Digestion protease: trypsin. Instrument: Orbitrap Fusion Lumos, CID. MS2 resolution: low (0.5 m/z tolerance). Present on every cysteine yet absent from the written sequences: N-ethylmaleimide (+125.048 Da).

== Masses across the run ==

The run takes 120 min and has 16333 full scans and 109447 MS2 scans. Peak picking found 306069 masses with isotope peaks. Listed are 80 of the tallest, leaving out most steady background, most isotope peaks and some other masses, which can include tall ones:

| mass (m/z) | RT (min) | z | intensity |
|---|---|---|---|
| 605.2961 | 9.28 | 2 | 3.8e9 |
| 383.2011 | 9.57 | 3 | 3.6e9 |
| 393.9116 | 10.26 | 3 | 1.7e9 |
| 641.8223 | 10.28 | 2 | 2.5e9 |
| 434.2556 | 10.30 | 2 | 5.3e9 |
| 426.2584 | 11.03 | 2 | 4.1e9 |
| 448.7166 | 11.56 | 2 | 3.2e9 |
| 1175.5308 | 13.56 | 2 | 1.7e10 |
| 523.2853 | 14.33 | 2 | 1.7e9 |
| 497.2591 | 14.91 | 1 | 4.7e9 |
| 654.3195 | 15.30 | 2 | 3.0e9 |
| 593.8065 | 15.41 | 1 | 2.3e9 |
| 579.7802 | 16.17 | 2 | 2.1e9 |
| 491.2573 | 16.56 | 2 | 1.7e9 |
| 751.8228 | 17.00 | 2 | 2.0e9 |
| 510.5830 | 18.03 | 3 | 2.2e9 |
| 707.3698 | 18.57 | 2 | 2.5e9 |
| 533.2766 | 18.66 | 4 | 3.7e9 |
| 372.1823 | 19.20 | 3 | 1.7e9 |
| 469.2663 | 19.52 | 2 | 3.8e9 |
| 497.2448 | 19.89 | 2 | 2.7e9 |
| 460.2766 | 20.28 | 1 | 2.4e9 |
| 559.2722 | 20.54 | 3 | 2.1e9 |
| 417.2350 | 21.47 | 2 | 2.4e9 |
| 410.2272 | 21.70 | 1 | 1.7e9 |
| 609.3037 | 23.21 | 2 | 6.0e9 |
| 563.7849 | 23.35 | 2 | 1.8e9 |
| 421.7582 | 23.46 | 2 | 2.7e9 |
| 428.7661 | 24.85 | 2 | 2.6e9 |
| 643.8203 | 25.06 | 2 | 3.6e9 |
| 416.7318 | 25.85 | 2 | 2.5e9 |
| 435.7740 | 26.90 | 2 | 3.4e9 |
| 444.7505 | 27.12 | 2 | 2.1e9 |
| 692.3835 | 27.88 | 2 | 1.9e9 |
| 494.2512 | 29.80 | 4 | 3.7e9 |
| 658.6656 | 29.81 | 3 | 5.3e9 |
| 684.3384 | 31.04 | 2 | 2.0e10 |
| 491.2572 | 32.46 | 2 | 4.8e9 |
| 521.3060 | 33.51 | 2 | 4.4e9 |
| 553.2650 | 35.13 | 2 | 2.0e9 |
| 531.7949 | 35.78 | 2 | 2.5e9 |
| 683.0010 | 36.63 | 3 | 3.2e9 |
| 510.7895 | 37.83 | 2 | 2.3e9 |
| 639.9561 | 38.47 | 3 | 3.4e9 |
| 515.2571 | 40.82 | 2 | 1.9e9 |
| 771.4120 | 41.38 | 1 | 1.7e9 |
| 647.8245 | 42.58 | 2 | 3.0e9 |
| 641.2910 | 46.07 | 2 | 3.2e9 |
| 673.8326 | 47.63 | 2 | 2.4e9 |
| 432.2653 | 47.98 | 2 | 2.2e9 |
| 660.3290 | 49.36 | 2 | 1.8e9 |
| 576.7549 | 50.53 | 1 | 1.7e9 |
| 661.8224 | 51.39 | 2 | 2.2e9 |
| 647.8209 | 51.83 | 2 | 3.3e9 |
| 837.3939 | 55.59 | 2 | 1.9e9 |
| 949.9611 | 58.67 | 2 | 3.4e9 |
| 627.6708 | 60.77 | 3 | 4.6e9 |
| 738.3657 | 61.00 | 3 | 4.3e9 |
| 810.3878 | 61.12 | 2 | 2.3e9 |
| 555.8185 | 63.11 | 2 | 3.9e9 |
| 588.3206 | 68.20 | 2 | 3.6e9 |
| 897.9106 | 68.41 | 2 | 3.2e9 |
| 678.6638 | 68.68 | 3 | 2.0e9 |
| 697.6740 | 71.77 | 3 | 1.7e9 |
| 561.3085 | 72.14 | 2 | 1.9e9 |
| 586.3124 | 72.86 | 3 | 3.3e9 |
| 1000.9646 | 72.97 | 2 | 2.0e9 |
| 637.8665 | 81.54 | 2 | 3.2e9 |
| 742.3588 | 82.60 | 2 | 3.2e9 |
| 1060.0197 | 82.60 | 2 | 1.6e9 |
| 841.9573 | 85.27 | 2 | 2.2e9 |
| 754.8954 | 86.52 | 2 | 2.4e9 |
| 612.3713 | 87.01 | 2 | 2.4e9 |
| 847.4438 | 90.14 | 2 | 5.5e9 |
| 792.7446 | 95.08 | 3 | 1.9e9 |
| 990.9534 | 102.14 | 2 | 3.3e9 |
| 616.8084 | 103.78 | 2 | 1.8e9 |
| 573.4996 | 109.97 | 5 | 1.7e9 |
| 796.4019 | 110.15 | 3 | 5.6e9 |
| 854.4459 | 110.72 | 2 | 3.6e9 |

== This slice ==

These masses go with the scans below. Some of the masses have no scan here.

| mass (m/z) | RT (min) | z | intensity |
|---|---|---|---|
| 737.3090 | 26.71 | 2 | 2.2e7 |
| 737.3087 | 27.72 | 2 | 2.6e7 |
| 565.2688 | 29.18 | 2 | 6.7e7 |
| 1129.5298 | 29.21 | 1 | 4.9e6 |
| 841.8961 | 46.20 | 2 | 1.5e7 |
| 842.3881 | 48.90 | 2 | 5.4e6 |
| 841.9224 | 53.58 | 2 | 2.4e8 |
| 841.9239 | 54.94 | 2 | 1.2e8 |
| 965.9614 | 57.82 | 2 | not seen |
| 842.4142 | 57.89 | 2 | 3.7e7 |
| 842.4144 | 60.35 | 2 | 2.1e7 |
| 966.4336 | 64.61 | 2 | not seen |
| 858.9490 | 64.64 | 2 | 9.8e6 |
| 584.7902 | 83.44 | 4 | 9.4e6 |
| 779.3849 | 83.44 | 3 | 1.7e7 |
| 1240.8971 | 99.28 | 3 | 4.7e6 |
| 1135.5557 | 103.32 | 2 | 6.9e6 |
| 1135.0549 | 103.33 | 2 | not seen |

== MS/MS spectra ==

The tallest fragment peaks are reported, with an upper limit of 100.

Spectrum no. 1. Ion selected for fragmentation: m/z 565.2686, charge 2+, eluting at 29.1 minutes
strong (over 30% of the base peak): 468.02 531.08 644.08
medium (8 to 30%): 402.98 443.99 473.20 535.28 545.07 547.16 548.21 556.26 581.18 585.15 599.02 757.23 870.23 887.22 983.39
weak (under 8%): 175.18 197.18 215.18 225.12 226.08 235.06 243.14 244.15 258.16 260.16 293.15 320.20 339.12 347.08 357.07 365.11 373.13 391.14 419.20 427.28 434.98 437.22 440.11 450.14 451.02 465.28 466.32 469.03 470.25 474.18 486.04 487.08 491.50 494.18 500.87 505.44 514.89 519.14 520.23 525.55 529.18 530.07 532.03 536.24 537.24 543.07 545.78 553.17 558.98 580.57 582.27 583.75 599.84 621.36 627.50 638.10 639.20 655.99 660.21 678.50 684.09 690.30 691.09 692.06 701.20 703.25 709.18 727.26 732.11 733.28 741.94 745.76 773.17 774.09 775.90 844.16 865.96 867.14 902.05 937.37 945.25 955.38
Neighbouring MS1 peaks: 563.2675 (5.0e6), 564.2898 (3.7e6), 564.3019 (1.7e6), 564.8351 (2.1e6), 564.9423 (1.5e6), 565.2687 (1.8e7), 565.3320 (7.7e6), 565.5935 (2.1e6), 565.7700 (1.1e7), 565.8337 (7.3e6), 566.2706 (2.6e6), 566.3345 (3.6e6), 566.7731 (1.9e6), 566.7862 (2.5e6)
Shortlist:
#1 EINEIGACR | high
Peaks accounted for: {"y2": 402.98, "y4": 531.08, "y5": 644.08, "y6": 773.17, "y7": 887.22, "y7^2+": 443.99, "b3": 357.07, "b4": 486.04, "b5": 599.02, "b8": 955.38, "y7-17": 870.23, "y8-17": 983.39, "b3-18": 339.12, "b4-18": 468.02, "b5-18": 581.18, "b6-18": 638.10, "b7-18": 709.18, "prec-18^2+": 556.26, "b4 iso1": 487.08, "y4 iso1": 532.03, "b5-18 iso1": 582.27, "b5 iso1": 599.84, "y6 iso1": 774.09}

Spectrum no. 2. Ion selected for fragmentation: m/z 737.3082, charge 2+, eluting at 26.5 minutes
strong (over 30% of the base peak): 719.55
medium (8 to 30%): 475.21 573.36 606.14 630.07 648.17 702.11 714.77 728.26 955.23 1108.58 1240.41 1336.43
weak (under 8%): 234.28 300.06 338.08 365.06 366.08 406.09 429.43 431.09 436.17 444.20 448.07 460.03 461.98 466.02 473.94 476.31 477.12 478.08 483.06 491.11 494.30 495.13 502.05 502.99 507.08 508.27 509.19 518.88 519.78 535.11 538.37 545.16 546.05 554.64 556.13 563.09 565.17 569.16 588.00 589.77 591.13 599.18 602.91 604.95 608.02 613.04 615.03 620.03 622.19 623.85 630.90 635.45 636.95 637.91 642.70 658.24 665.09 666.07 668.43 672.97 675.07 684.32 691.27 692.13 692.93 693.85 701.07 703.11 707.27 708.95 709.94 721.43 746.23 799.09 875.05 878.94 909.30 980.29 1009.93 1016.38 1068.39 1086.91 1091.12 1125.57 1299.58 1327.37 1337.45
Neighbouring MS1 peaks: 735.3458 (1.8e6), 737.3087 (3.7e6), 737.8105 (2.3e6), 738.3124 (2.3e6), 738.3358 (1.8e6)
Shortlist:
#1 HCQAYFSYDSK | high
Peaks accounted for: {"y2": 234.28, "y5": 599.18, "y6": 746.23, "y7": 909.30, "y8": 980.29, "y9": 1108.58, "y10": 1336.43, "b2": 366.08, "b4": 565.17, "b9": 1240.41, "b10": 1327.37, "y4-17": 495.13, "b3-17": 477.12, "y10 iso1": 1337.45}

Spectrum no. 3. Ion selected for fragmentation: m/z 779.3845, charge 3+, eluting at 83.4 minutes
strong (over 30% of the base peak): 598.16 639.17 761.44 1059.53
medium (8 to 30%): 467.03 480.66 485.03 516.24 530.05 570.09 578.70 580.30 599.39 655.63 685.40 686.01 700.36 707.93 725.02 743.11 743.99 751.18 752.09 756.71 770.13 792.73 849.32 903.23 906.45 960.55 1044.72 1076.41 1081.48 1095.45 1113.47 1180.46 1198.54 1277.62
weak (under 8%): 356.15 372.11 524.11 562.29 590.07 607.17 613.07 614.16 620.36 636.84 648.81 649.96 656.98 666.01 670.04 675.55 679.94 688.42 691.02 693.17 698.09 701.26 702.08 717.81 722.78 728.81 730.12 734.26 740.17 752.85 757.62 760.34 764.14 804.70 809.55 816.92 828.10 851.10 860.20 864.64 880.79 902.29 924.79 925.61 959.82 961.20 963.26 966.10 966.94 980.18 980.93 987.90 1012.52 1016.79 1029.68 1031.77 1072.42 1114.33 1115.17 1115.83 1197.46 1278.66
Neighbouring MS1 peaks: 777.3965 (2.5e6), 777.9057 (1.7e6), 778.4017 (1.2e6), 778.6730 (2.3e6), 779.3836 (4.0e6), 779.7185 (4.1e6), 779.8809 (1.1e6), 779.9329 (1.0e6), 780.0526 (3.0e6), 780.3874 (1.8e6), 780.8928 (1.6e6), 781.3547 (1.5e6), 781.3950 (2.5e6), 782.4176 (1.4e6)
Shortlist:
#1 ALTHGHLDDVPVDDVLDFETK | high
Peaks accounted for: {"y4": 524.11, "y9": 1081.48, "y10": 1180.46, "y11": 1277.62, "y19^2+": 1076.41, "b9": 960.55, "b9^2+": 480.66, "b10": 1059.53, "b10^2+": 530.05, "b11^2+": 578.70, "b13^2+": 686.01, "b15^2+": 792.73, "b16^2+": 849.32, "b20^2+": 1095.45, "y5 or y11^2+": 639.17, "y11 iso1": 1278.66}

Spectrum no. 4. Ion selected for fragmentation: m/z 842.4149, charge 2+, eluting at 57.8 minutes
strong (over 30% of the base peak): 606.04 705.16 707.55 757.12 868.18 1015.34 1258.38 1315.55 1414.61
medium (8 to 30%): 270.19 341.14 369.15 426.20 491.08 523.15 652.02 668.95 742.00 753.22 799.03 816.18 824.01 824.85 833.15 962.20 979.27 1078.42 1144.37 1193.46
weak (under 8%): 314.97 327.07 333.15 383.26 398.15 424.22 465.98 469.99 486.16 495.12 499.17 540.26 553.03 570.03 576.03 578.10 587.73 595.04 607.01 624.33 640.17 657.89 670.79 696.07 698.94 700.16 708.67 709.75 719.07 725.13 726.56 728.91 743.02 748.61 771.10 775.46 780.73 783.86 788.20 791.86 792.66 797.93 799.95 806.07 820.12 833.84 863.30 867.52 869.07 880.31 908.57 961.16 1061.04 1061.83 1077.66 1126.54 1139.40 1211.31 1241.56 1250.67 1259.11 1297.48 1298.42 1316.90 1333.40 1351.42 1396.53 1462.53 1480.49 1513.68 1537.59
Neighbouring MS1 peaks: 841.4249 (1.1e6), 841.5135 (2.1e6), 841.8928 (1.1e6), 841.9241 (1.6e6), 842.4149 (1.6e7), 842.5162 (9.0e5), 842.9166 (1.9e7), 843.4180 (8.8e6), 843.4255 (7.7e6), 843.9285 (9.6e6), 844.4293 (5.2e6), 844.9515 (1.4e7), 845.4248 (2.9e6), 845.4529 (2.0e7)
Shortlist:
#1 VAVVGNEFYVN[Deamidated]GTEGK | high
Peaks accounted for: {"y3": 333.15, "y5": 491.08, "y6": 606.04, "y7": 705.16, "y8": 868.18, "y9": 1015.34, "y10": 1144.37, "y11": 1258.38, "y12": 1315.55, "y13": 1414.61, "y13^2+": 707.55, "y14": 1513.68, "y14^2+": 757.12, "b3": 270.19, "b4": 369.15, "b5": 426.20, "b6": 540.26, "b7": 668.95, "b8": 816.18, "b9": 979.27, "b10": 1078.42, "b11": 1193.46, "b13": 1351.42, "b14": 1480.49, "b15": 1537.59, "y3-18": 314.97, "y12-18": 1297.48, "y12-17": 1298.42, "y13-18": 1396.53, "b6-17": 523.15, "b7-17": 652.02, "b9-17": 962.20, "b13-18": 1333.40, "b14-18": 1462.53, "a4": 341.14, "a5": 398.15, "prec-18^2+": 833.15, "y6 iso1": 607.01, "y8 iso1": 869.07}

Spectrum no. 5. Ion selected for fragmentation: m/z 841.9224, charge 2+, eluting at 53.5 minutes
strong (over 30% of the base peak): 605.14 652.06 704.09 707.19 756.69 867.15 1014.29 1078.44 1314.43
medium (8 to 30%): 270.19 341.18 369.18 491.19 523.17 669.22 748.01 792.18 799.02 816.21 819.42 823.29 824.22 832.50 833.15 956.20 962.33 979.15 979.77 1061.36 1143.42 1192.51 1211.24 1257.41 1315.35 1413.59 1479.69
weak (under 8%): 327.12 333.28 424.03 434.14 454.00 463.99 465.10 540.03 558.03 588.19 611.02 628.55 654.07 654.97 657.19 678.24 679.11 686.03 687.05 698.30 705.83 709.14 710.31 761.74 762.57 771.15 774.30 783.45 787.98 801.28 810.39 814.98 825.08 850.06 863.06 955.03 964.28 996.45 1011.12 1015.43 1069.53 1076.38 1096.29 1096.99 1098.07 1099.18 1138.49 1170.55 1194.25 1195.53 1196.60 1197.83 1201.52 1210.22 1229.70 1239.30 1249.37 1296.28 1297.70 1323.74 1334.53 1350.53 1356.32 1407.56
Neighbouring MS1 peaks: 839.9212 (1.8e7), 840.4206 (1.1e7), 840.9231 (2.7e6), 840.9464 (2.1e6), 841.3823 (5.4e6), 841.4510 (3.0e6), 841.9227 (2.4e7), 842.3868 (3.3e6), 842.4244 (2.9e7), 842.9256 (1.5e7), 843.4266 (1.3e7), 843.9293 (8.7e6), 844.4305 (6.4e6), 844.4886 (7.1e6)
Against scan 4, this peptide measures about 0.98 Da lighter. Shared peaks include that scan's b6, b7, b8, b9, b10, y5, y13^2+ and y14^2+.
Shortlist:
#1 VAVVGNEFYVNGTEGK | high
Peaks accounted for: {"y5": 491.19, "y6": 605.14, "y7": 704.09, "y8": 867.15, "y9": 1014.29, "y10": 1143.42, "y11": 1257.41, "y12": 1314.43, "y13": 1413.59, "y13^2+": 707.19, "y14^2+": 756.69, "y15^2+": 792.18, "b3": 270.19, "b4": 369.18, "b6": 540.03, "b7": 669.22, "b8": 816.21, "b9": 979.15, "b10": 1078.44, "b11": 1192.51, "b12": 1249.37, "b13": 1350.53, "b14": 1479.69, "y6-17": 588.19, "y9-18": 996.45, "b6-17": 523.17, "b7-17": 652.06, "b9-17": 962.33, "b10-17": 1061.36, "a4": 341.18, "y9 iso1": 1015.43, "y12 iso1": 1315.35}

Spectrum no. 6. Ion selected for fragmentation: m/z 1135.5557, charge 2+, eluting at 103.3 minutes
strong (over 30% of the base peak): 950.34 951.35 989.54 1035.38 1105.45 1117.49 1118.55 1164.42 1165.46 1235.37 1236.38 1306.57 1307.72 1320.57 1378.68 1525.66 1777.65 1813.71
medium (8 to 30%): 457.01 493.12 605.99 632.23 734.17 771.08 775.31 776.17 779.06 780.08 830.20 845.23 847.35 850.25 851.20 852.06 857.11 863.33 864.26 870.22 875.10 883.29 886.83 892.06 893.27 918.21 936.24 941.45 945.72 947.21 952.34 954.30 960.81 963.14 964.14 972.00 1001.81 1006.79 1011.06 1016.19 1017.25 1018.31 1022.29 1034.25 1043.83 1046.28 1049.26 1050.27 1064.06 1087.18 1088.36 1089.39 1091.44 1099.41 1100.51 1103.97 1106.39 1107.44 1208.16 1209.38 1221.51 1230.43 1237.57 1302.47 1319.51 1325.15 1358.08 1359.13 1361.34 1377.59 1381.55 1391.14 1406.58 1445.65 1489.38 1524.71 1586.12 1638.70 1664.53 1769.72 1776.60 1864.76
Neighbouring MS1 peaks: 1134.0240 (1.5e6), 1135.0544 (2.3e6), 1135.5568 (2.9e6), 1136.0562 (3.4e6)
Shortlist:
#1 VSNAEMIFAAADVSEQISTASK picked at isotope +1 | fairly high
#2 VSNAEMIFAAADVSEQ[Deamidated]ISTASK | very low
Fragments explained for the leading candidate: {"y5": 493.12, "y7": 734.17, "y8": 863.33, "y9": 950.34, "y11": 1164.42, "y12": 1235.37, "y13": 1306.57, "y14": 1377.59, "y15": 1524.71, "b6": 632.23, "b10": 1034.25, "b11": 1105.45, "b13": 1319.51, "b14": 1406.58, "b11-17": 1088.36, "b13-17": 1302.47, "a8": 864.26, "y9 iso1": 951.35, "b11-17 iso1": 1089.39, "b11 iso1": 1106.39}

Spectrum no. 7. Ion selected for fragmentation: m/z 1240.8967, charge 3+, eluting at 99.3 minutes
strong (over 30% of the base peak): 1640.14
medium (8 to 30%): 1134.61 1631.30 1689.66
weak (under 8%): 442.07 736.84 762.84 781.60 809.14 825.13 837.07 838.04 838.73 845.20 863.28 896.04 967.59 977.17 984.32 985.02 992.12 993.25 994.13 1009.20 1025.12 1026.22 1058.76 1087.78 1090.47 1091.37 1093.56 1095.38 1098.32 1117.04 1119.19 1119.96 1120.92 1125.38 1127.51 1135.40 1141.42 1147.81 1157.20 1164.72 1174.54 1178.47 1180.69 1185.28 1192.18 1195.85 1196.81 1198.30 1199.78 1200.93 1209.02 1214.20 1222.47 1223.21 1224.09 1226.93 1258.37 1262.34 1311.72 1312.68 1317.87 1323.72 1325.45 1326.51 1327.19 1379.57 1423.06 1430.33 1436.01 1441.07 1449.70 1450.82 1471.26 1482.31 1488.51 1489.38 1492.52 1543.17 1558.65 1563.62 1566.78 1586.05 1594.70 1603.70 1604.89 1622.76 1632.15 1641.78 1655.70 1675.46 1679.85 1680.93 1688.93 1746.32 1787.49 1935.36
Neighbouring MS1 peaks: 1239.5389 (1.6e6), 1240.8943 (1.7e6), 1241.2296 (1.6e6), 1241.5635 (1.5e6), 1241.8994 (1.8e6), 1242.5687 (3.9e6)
Shortlist:
#1 NDIVPPTINHEEGDNDEN[Deamidated]IDYNLNFTFNEAQK | very low
#2 NDIVPPTINHEEGDN[Deamidated]DENIDYNLNFTFNEAQK | very low
#3 NDIVPPTINHEEGDNDENIDYN[Deamidated]LNFTFNEAQK | very low
#4 NDIVPPTIN[Deamidated]HEEGDNDENIDYNLNFTFNEAQK | very low
Fragments explained for the leading candidate: {"y13": 1603.70, "y24^2+": 1436.01, "y28^2+": 1640.14, "y29^2+": 1689.66, "y30^2+": 1746.32, "b20^2+": 1117.04, "b27^2+": 1566.78, "y28-18^2+": 1631.30, "y13 iso1": 1604.89}

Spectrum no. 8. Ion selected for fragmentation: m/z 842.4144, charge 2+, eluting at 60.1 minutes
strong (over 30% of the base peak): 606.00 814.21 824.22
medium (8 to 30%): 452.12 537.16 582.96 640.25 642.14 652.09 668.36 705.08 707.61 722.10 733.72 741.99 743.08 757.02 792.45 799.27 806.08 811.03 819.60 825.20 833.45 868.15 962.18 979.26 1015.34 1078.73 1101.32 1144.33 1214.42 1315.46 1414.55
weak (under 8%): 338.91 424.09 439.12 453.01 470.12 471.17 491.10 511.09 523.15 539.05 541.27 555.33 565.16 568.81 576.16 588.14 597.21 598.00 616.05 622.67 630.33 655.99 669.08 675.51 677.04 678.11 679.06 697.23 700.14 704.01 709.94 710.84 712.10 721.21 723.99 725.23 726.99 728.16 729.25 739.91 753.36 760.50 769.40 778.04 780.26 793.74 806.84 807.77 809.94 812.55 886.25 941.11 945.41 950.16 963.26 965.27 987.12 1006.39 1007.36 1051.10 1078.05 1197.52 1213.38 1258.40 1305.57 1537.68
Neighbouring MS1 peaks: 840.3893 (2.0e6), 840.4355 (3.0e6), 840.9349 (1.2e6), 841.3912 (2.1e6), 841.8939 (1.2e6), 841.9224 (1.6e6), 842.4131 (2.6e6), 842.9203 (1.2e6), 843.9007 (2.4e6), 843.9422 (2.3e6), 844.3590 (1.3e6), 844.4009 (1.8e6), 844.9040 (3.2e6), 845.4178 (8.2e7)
Same precursor as scan 4, but 2 min later. The peaks in common include scan 4's y8, y9, y10, y11, y12, y13, y13^2+ and y14^2+.
Shortlist:
#1 VAVVGNEFYVN[Deamidated]GTEGK | fairly high
Peaks accounted for: {"y5": 491.10, "y6": 606.00, "y7": 705.08, "y8": 868.15, "y9": 1015.34, "y10": 1144.33, "y11": 1258.40, "y12": 1315.46, "y13": 1414.55, "y13^2+": 707.61, "y14^2+": 757.02, "b7": 669.08, "b9": 979.26, "b15": 1537.68, "y6-18": 588.14, "b6-17": 523.15, "b7-17": 652.09, "b8-17": 799.27, "b9-17": 962.18, "prec-18^2+": 833.45, "b9-17 iso1": 963.26}

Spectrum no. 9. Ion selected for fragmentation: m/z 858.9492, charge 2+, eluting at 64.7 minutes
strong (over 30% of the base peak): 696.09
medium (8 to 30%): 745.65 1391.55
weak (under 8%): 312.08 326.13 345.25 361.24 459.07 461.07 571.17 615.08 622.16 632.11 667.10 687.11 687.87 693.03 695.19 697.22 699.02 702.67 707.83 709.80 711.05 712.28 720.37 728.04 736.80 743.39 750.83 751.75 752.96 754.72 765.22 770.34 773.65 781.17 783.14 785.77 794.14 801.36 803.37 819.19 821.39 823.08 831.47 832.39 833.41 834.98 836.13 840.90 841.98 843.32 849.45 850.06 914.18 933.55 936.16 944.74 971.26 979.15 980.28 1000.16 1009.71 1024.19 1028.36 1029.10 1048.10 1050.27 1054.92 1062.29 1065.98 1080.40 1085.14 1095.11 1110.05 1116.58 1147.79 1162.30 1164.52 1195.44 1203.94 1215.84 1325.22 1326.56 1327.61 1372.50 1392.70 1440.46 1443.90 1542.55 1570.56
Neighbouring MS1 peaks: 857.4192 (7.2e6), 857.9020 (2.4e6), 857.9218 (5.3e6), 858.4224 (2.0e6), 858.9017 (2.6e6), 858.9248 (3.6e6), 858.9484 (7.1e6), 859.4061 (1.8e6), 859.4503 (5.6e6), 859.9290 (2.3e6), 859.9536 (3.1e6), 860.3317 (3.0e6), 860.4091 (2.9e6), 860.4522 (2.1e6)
Shortlist:
#1 ILVPVDGSDQAYNAVR | high
Peaks accounted for: {"y7": 821.39, "y10": 1080.40, "y11": 1195.44, "y13": 1391.55, "y13^2+": 696.09, "y14^2+": 745.65, "b3": 326.13, "b15": 1542.55, "y14-18^2+": 736.80, "prec-18^2+": 850.06, "y13 iso1": 1392.70}

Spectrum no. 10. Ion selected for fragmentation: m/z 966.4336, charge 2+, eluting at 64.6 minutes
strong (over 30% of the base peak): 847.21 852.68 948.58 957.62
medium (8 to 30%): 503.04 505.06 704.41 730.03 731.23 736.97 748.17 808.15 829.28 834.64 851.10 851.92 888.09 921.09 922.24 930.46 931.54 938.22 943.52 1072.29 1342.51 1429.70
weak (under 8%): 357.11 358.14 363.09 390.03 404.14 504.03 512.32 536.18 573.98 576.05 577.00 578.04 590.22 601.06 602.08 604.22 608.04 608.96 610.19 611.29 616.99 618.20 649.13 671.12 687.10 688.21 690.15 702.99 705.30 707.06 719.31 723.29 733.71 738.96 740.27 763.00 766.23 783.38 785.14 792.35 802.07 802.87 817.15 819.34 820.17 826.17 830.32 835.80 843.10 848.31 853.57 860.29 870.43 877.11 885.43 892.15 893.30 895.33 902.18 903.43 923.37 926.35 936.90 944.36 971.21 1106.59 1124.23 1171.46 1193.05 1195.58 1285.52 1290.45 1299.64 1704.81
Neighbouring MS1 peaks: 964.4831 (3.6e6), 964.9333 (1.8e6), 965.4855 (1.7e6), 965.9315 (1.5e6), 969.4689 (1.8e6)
Shortlist:
#1 MEEISGNVTYAEGFAADK | high
Peaks accounted for: {"y4": 404.14, "y6": 608.04, "y7": 736.97, "y8": 808.15, "y9": 971.21, "y10": 1072.29, "y11": 1171.46, "y12": 1285.52, "y13": 1342.51, "y14": 1429.70, "b3": 390.03, "b4": 503.04, "b8": 860.29, "b10": 1124.23, "b8-17": 843.10, "prec-18^2+": 957.62}

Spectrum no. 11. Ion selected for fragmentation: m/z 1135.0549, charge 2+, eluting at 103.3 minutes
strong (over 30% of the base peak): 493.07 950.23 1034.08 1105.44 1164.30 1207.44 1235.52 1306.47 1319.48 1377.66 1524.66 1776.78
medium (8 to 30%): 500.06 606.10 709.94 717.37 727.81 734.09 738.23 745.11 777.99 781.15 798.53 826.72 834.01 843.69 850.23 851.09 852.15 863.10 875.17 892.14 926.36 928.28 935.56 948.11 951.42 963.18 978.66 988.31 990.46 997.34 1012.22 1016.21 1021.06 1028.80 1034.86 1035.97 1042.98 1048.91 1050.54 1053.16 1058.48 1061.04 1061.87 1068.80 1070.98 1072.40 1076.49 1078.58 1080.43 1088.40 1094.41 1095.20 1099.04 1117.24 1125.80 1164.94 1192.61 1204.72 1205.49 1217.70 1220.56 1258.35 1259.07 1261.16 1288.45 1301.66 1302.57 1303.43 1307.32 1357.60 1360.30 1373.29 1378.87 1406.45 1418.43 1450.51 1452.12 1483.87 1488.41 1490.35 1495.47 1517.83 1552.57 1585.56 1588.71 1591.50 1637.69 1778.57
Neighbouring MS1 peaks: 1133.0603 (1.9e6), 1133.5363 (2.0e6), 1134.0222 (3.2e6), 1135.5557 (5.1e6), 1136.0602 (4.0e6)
Shortlist:
#1 VSNAEMIFAAADVSEQISTASK | high
Peaks accounted for: {"y5": 493.07, "y6": 606.10, "y7": 734.09, "y9": 950.23, "y11": 1164.30, "y12": 1235.52, "y13": 1306.47, "y14": 1377.66, "y15": 1524.66, "y16": 1637.69, "b7": 745.11, "b8": 892.14, "b9": 963.18, "b10": 1034.08, "b11": 1105.44, "b12": 1220.56, "b13": 1319.48, "b14": 1406.45, "b17": 1776.78, "b8-17": 875.17, "b10-18": 1016.21, "b11-17": 1088.40, "prec-18^2+": 1125.80, "y9 iso1": 951.42, "y13 iso1": 1307.32}

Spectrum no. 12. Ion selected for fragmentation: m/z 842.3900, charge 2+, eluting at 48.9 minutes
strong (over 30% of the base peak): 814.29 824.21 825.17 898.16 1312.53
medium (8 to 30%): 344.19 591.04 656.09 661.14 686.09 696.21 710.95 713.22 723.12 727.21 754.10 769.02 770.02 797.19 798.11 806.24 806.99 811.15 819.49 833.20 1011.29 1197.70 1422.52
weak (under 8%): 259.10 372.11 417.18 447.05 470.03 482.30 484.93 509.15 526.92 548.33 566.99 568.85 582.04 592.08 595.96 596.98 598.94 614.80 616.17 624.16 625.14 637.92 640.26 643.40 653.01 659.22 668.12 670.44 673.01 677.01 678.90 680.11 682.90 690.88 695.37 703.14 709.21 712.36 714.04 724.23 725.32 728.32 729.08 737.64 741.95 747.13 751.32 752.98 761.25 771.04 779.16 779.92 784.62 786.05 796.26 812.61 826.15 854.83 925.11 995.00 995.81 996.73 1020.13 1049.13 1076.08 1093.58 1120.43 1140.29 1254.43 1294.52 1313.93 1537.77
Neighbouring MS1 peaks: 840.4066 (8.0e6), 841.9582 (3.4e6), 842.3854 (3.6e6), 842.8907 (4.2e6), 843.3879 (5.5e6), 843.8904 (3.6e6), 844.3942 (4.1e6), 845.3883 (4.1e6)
Shortlist:
#1 SGNIN[Deamidated]GEISGYTLDDK | high
Peaks accounted for: {"y5": 591.04, "y6": 754.10, "y7": 811.15, "y8": 898.16, "y9": 1011.29, "y10": 1140.29, "y12": 1312.53, "y13^2+": 713.22, "b4": 372.11, "b7": 673.01, "b8": 786.05, "b14": 1422.52, "y12-18": 1294.52, "b5-17": 470.03, "b6-17": 526.92, "b7-17": 656.09, "b8-17": 769.02, "prec-18^2+": 833.20, "y5 iso1": 592.08}

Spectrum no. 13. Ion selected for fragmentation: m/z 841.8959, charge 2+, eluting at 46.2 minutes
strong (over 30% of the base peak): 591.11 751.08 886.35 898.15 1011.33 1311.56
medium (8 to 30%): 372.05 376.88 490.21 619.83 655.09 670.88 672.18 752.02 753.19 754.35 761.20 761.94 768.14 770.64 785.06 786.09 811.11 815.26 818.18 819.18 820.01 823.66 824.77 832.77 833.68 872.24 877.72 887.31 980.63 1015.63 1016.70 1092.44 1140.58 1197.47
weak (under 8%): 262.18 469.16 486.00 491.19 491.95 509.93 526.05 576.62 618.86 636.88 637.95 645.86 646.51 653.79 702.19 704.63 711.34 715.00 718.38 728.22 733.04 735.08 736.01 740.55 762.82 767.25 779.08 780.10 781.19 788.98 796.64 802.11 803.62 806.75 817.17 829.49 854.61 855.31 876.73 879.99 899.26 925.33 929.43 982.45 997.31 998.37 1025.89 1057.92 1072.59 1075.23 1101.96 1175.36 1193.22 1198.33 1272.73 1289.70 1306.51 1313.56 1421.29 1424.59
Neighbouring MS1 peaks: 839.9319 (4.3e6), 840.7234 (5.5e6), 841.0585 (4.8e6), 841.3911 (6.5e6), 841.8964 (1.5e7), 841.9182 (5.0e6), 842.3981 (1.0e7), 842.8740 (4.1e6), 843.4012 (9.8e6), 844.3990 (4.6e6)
Compared with scan 12, the neutral mass is about 0.99 Da lighter. Shared peaks include that scan's b4, y5, y7, y8, y9 and y10.
Shortlist:
#1 SGNINGEISGYTLDDK | high
Peaks accounted for: {"y2": 262.18, "y3": 376.88, "y4": 490.21, "y5": 591.11, "y7": 811.11, "y8": 898.15, "y9": 1011.33, "y10": 1140.58, "y11": 1197.47, "y12": 1311.56, "y13": 1424.59, "b4": 372.05, "b5": 486.00, "b7": 672.18, "b8": 785.06, "b9": 872.24, "b10": 929.43, "b11": 1092.44, "b13": 1306.51, "b5-17": 469.16, "b6-17": 526.05, "b7-17": 655.09, "b8-18": 767.25, "b8-17": 768.14, "b9-17": 855.31, "b11-17": 1075.23, "b12-18": 1175.36, "prec-18^2+": 832.77, "b8 iso1": 786.09, "y8 iso1": 899.26, "y11 iso1": 1198.33}

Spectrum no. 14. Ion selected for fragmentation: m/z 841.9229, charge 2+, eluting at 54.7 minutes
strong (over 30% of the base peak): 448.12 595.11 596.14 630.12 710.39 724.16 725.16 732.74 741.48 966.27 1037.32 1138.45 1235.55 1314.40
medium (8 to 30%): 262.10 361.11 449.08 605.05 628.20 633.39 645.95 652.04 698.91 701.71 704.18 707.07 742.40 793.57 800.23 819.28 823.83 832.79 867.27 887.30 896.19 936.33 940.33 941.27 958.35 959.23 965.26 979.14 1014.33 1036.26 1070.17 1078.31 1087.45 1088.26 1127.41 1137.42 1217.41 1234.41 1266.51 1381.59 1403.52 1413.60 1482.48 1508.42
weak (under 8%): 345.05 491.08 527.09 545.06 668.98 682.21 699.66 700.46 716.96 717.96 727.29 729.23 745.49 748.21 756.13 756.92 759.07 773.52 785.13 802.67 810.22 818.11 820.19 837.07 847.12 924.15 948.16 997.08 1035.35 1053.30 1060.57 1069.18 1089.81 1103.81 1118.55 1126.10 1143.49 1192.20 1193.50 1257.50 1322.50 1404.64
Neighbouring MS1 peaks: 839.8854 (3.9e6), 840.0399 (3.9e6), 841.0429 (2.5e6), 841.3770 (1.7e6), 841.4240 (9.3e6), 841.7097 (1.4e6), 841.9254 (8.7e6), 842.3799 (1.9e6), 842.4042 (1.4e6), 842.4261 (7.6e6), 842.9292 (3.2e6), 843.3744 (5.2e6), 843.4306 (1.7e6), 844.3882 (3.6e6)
Same precursor as scan 5. Shared peaks include that scan's y7, y8, y9, y10, y11, y12, y13 and y14^2+.
Shortlist:
#1 VAVVGNEFYVNGTEGK | fairly high
Peaks accounted for: {"y5": 491.08, "y6": 605.05, "y7": 704.18, "y8": 867.27, "y9": 1014.33, "y10": 1143.49, "y11": 1257.50, "y12": 1314.40, "y13": 1413.60, "y14^2+": 756.92, "b10": 1078.31, "b7-17": 652.04, "b10-18": 1060.57, "a13": 1322.50, "prec-18^2+": 832.79}

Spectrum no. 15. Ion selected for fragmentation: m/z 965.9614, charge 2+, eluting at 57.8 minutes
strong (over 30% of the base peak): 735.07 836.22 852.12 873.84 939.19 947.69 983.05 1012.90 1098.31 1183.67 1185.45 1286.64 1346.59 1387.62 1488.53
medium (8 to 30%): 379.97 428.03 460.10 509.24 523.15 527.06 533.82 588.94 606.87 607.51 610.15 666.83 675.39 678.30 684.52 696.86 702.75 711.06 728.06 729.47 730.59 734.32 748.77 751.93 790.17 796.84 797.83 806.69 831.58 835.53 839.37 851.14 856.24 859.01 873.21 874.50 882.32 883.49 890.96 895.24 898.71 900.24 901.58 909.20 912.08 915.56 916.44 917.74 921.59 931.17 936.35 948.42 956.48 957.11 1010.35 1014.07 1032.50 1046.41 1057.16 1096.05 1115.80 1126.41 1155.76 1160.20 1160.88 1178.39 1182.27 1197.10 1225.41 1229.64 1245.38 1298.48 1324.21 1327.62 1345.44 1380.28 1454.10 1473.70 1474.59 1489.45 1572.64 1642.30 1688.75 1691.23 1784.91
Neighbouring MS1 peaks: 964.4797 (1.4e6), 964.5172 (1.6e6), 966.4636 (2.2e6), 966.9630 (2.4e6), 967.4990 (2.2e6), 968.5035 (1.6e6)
Shortlist:
#1 QNSITTTSDFTGAFNQAK | high
Peaks accounted for: {"y4": 460.10, "y6": 678.30, "y7": 735.07, "y8": 836.22, "y9": 983.05, "y10": 1098.31, "y11": 1185.45, "y12": 1286.64, "y13": 1387.62, "y14": 1488.53, "y16": 1688.75, "b9": 948.42, "b5-17": 527.06, "b9-17": 931.17, "b11-18": 1178.39, "prec-18^2+": 957.11, "y14 iso1": 1489.45}

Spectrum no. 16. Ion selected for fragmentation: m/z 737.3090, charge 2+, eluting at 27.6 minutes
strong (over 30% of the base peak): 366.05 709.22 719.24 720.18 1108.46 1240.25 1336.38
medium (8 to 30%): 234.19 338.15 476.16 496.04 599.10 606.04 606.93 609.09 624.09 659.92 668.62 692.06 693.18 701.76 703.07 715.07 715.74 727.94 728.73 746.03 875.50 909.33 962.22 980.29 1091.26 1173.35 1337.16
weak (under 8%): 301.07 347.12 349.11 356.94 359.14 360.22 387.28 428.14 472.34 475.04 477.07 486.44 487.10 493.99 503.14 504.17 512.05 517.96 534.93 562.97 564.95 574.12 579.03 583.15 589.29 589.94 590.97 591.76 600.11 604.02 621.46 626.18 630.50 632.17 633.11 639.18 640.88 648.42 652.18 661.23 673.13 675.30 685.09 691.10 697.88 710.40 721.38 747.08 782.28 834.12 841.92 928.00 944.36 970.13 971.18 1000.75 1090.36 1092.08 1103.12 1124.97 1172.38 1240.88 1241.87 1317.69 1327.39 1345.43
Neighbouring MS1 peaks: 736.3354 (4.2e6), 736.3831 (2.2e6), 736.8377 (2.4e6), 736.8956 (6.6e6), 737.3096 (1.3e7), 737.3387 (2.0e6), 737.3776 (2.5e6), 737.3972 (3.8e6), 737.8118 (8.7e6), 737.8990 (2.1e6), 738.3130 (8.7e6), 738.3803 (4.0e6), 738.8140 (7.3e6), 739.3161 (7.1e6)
Same precursor as scan 2. Shared peaks include scan 2's b10, y2, y5, y6, y7, y8, y9 and y10.
Shortlist:
#1 HCQAYFSYDSK | high
Peaks accounted for: {"y2": 234.19, "y3": 349.11, "y4": 512.05, "y5": 599.10, "y6": 746.03, "y7": 909.33, "y8": 980.29, "y9": 1108.46, "y10": 1336.38, "y10^2+": 668.62, "b2": 366.05, "b6": 875.50, "b7": 962.22, "b9": 1240.25, "b10": 1327.39, "y9-18": 1090.36, "y10-18^2+": 659.92, "b3-18": 476.16, "b7-18": 944.36, "a2": 338.15, "y5 iso1": 600.11, "y6 iso1": 747.08}

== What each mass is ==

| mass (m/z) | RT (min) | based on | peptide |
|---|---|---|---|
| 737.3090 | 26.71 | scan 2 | HCQAYFSYDSK |
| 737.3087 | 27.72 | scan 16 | HCQAYFSYDSK |
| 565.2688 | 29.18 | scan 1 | EINEIGACR |
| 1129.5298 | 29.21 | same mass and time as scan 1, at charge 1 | EINEIGACR |
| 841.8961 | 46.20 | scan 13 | SGNINGEISGYTLDDK |
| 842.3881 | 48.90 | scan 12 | SGNIN[Deamidated]GEISGYTLDDK |
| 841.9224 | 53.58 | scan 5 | VAVVGNEFYVNGTEGK |
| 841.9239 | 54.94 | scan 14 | VAVVGNEFYVNGTEGK |
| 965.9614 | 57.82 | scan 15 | QNSITTTSDFTGAFNQAK |
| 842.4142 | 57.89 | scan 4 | VAVVGNEFYVN[Deamidated]GTEGK |
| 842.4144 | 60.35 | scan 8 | VAVVGNEFYVN[Deamidated]GTEGK |
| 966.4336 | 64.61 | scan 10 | MEEISGNVTYAEGFAADK |
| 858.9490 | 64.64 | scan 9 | ILVPVDGSDQAYNAVR |
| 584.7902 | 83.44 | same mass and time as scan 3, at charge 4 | ALTHGHLDDVPVDDVLDFETK |
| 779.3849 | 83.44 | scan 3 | ALTHGHLDDVPVDDVLDFETK |
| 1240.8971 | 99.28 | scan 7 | NDIVPPTINHEEGDNDEN[Deamidated]IDYNLNFTFNEAQK (uncertain) |
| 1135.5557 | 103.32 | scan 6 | VSNAEMIFAAADVSEQISTASK picked at isotope +1 |
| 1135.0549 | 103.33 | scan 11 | VSNAEMIFAAADVSEQISTASK |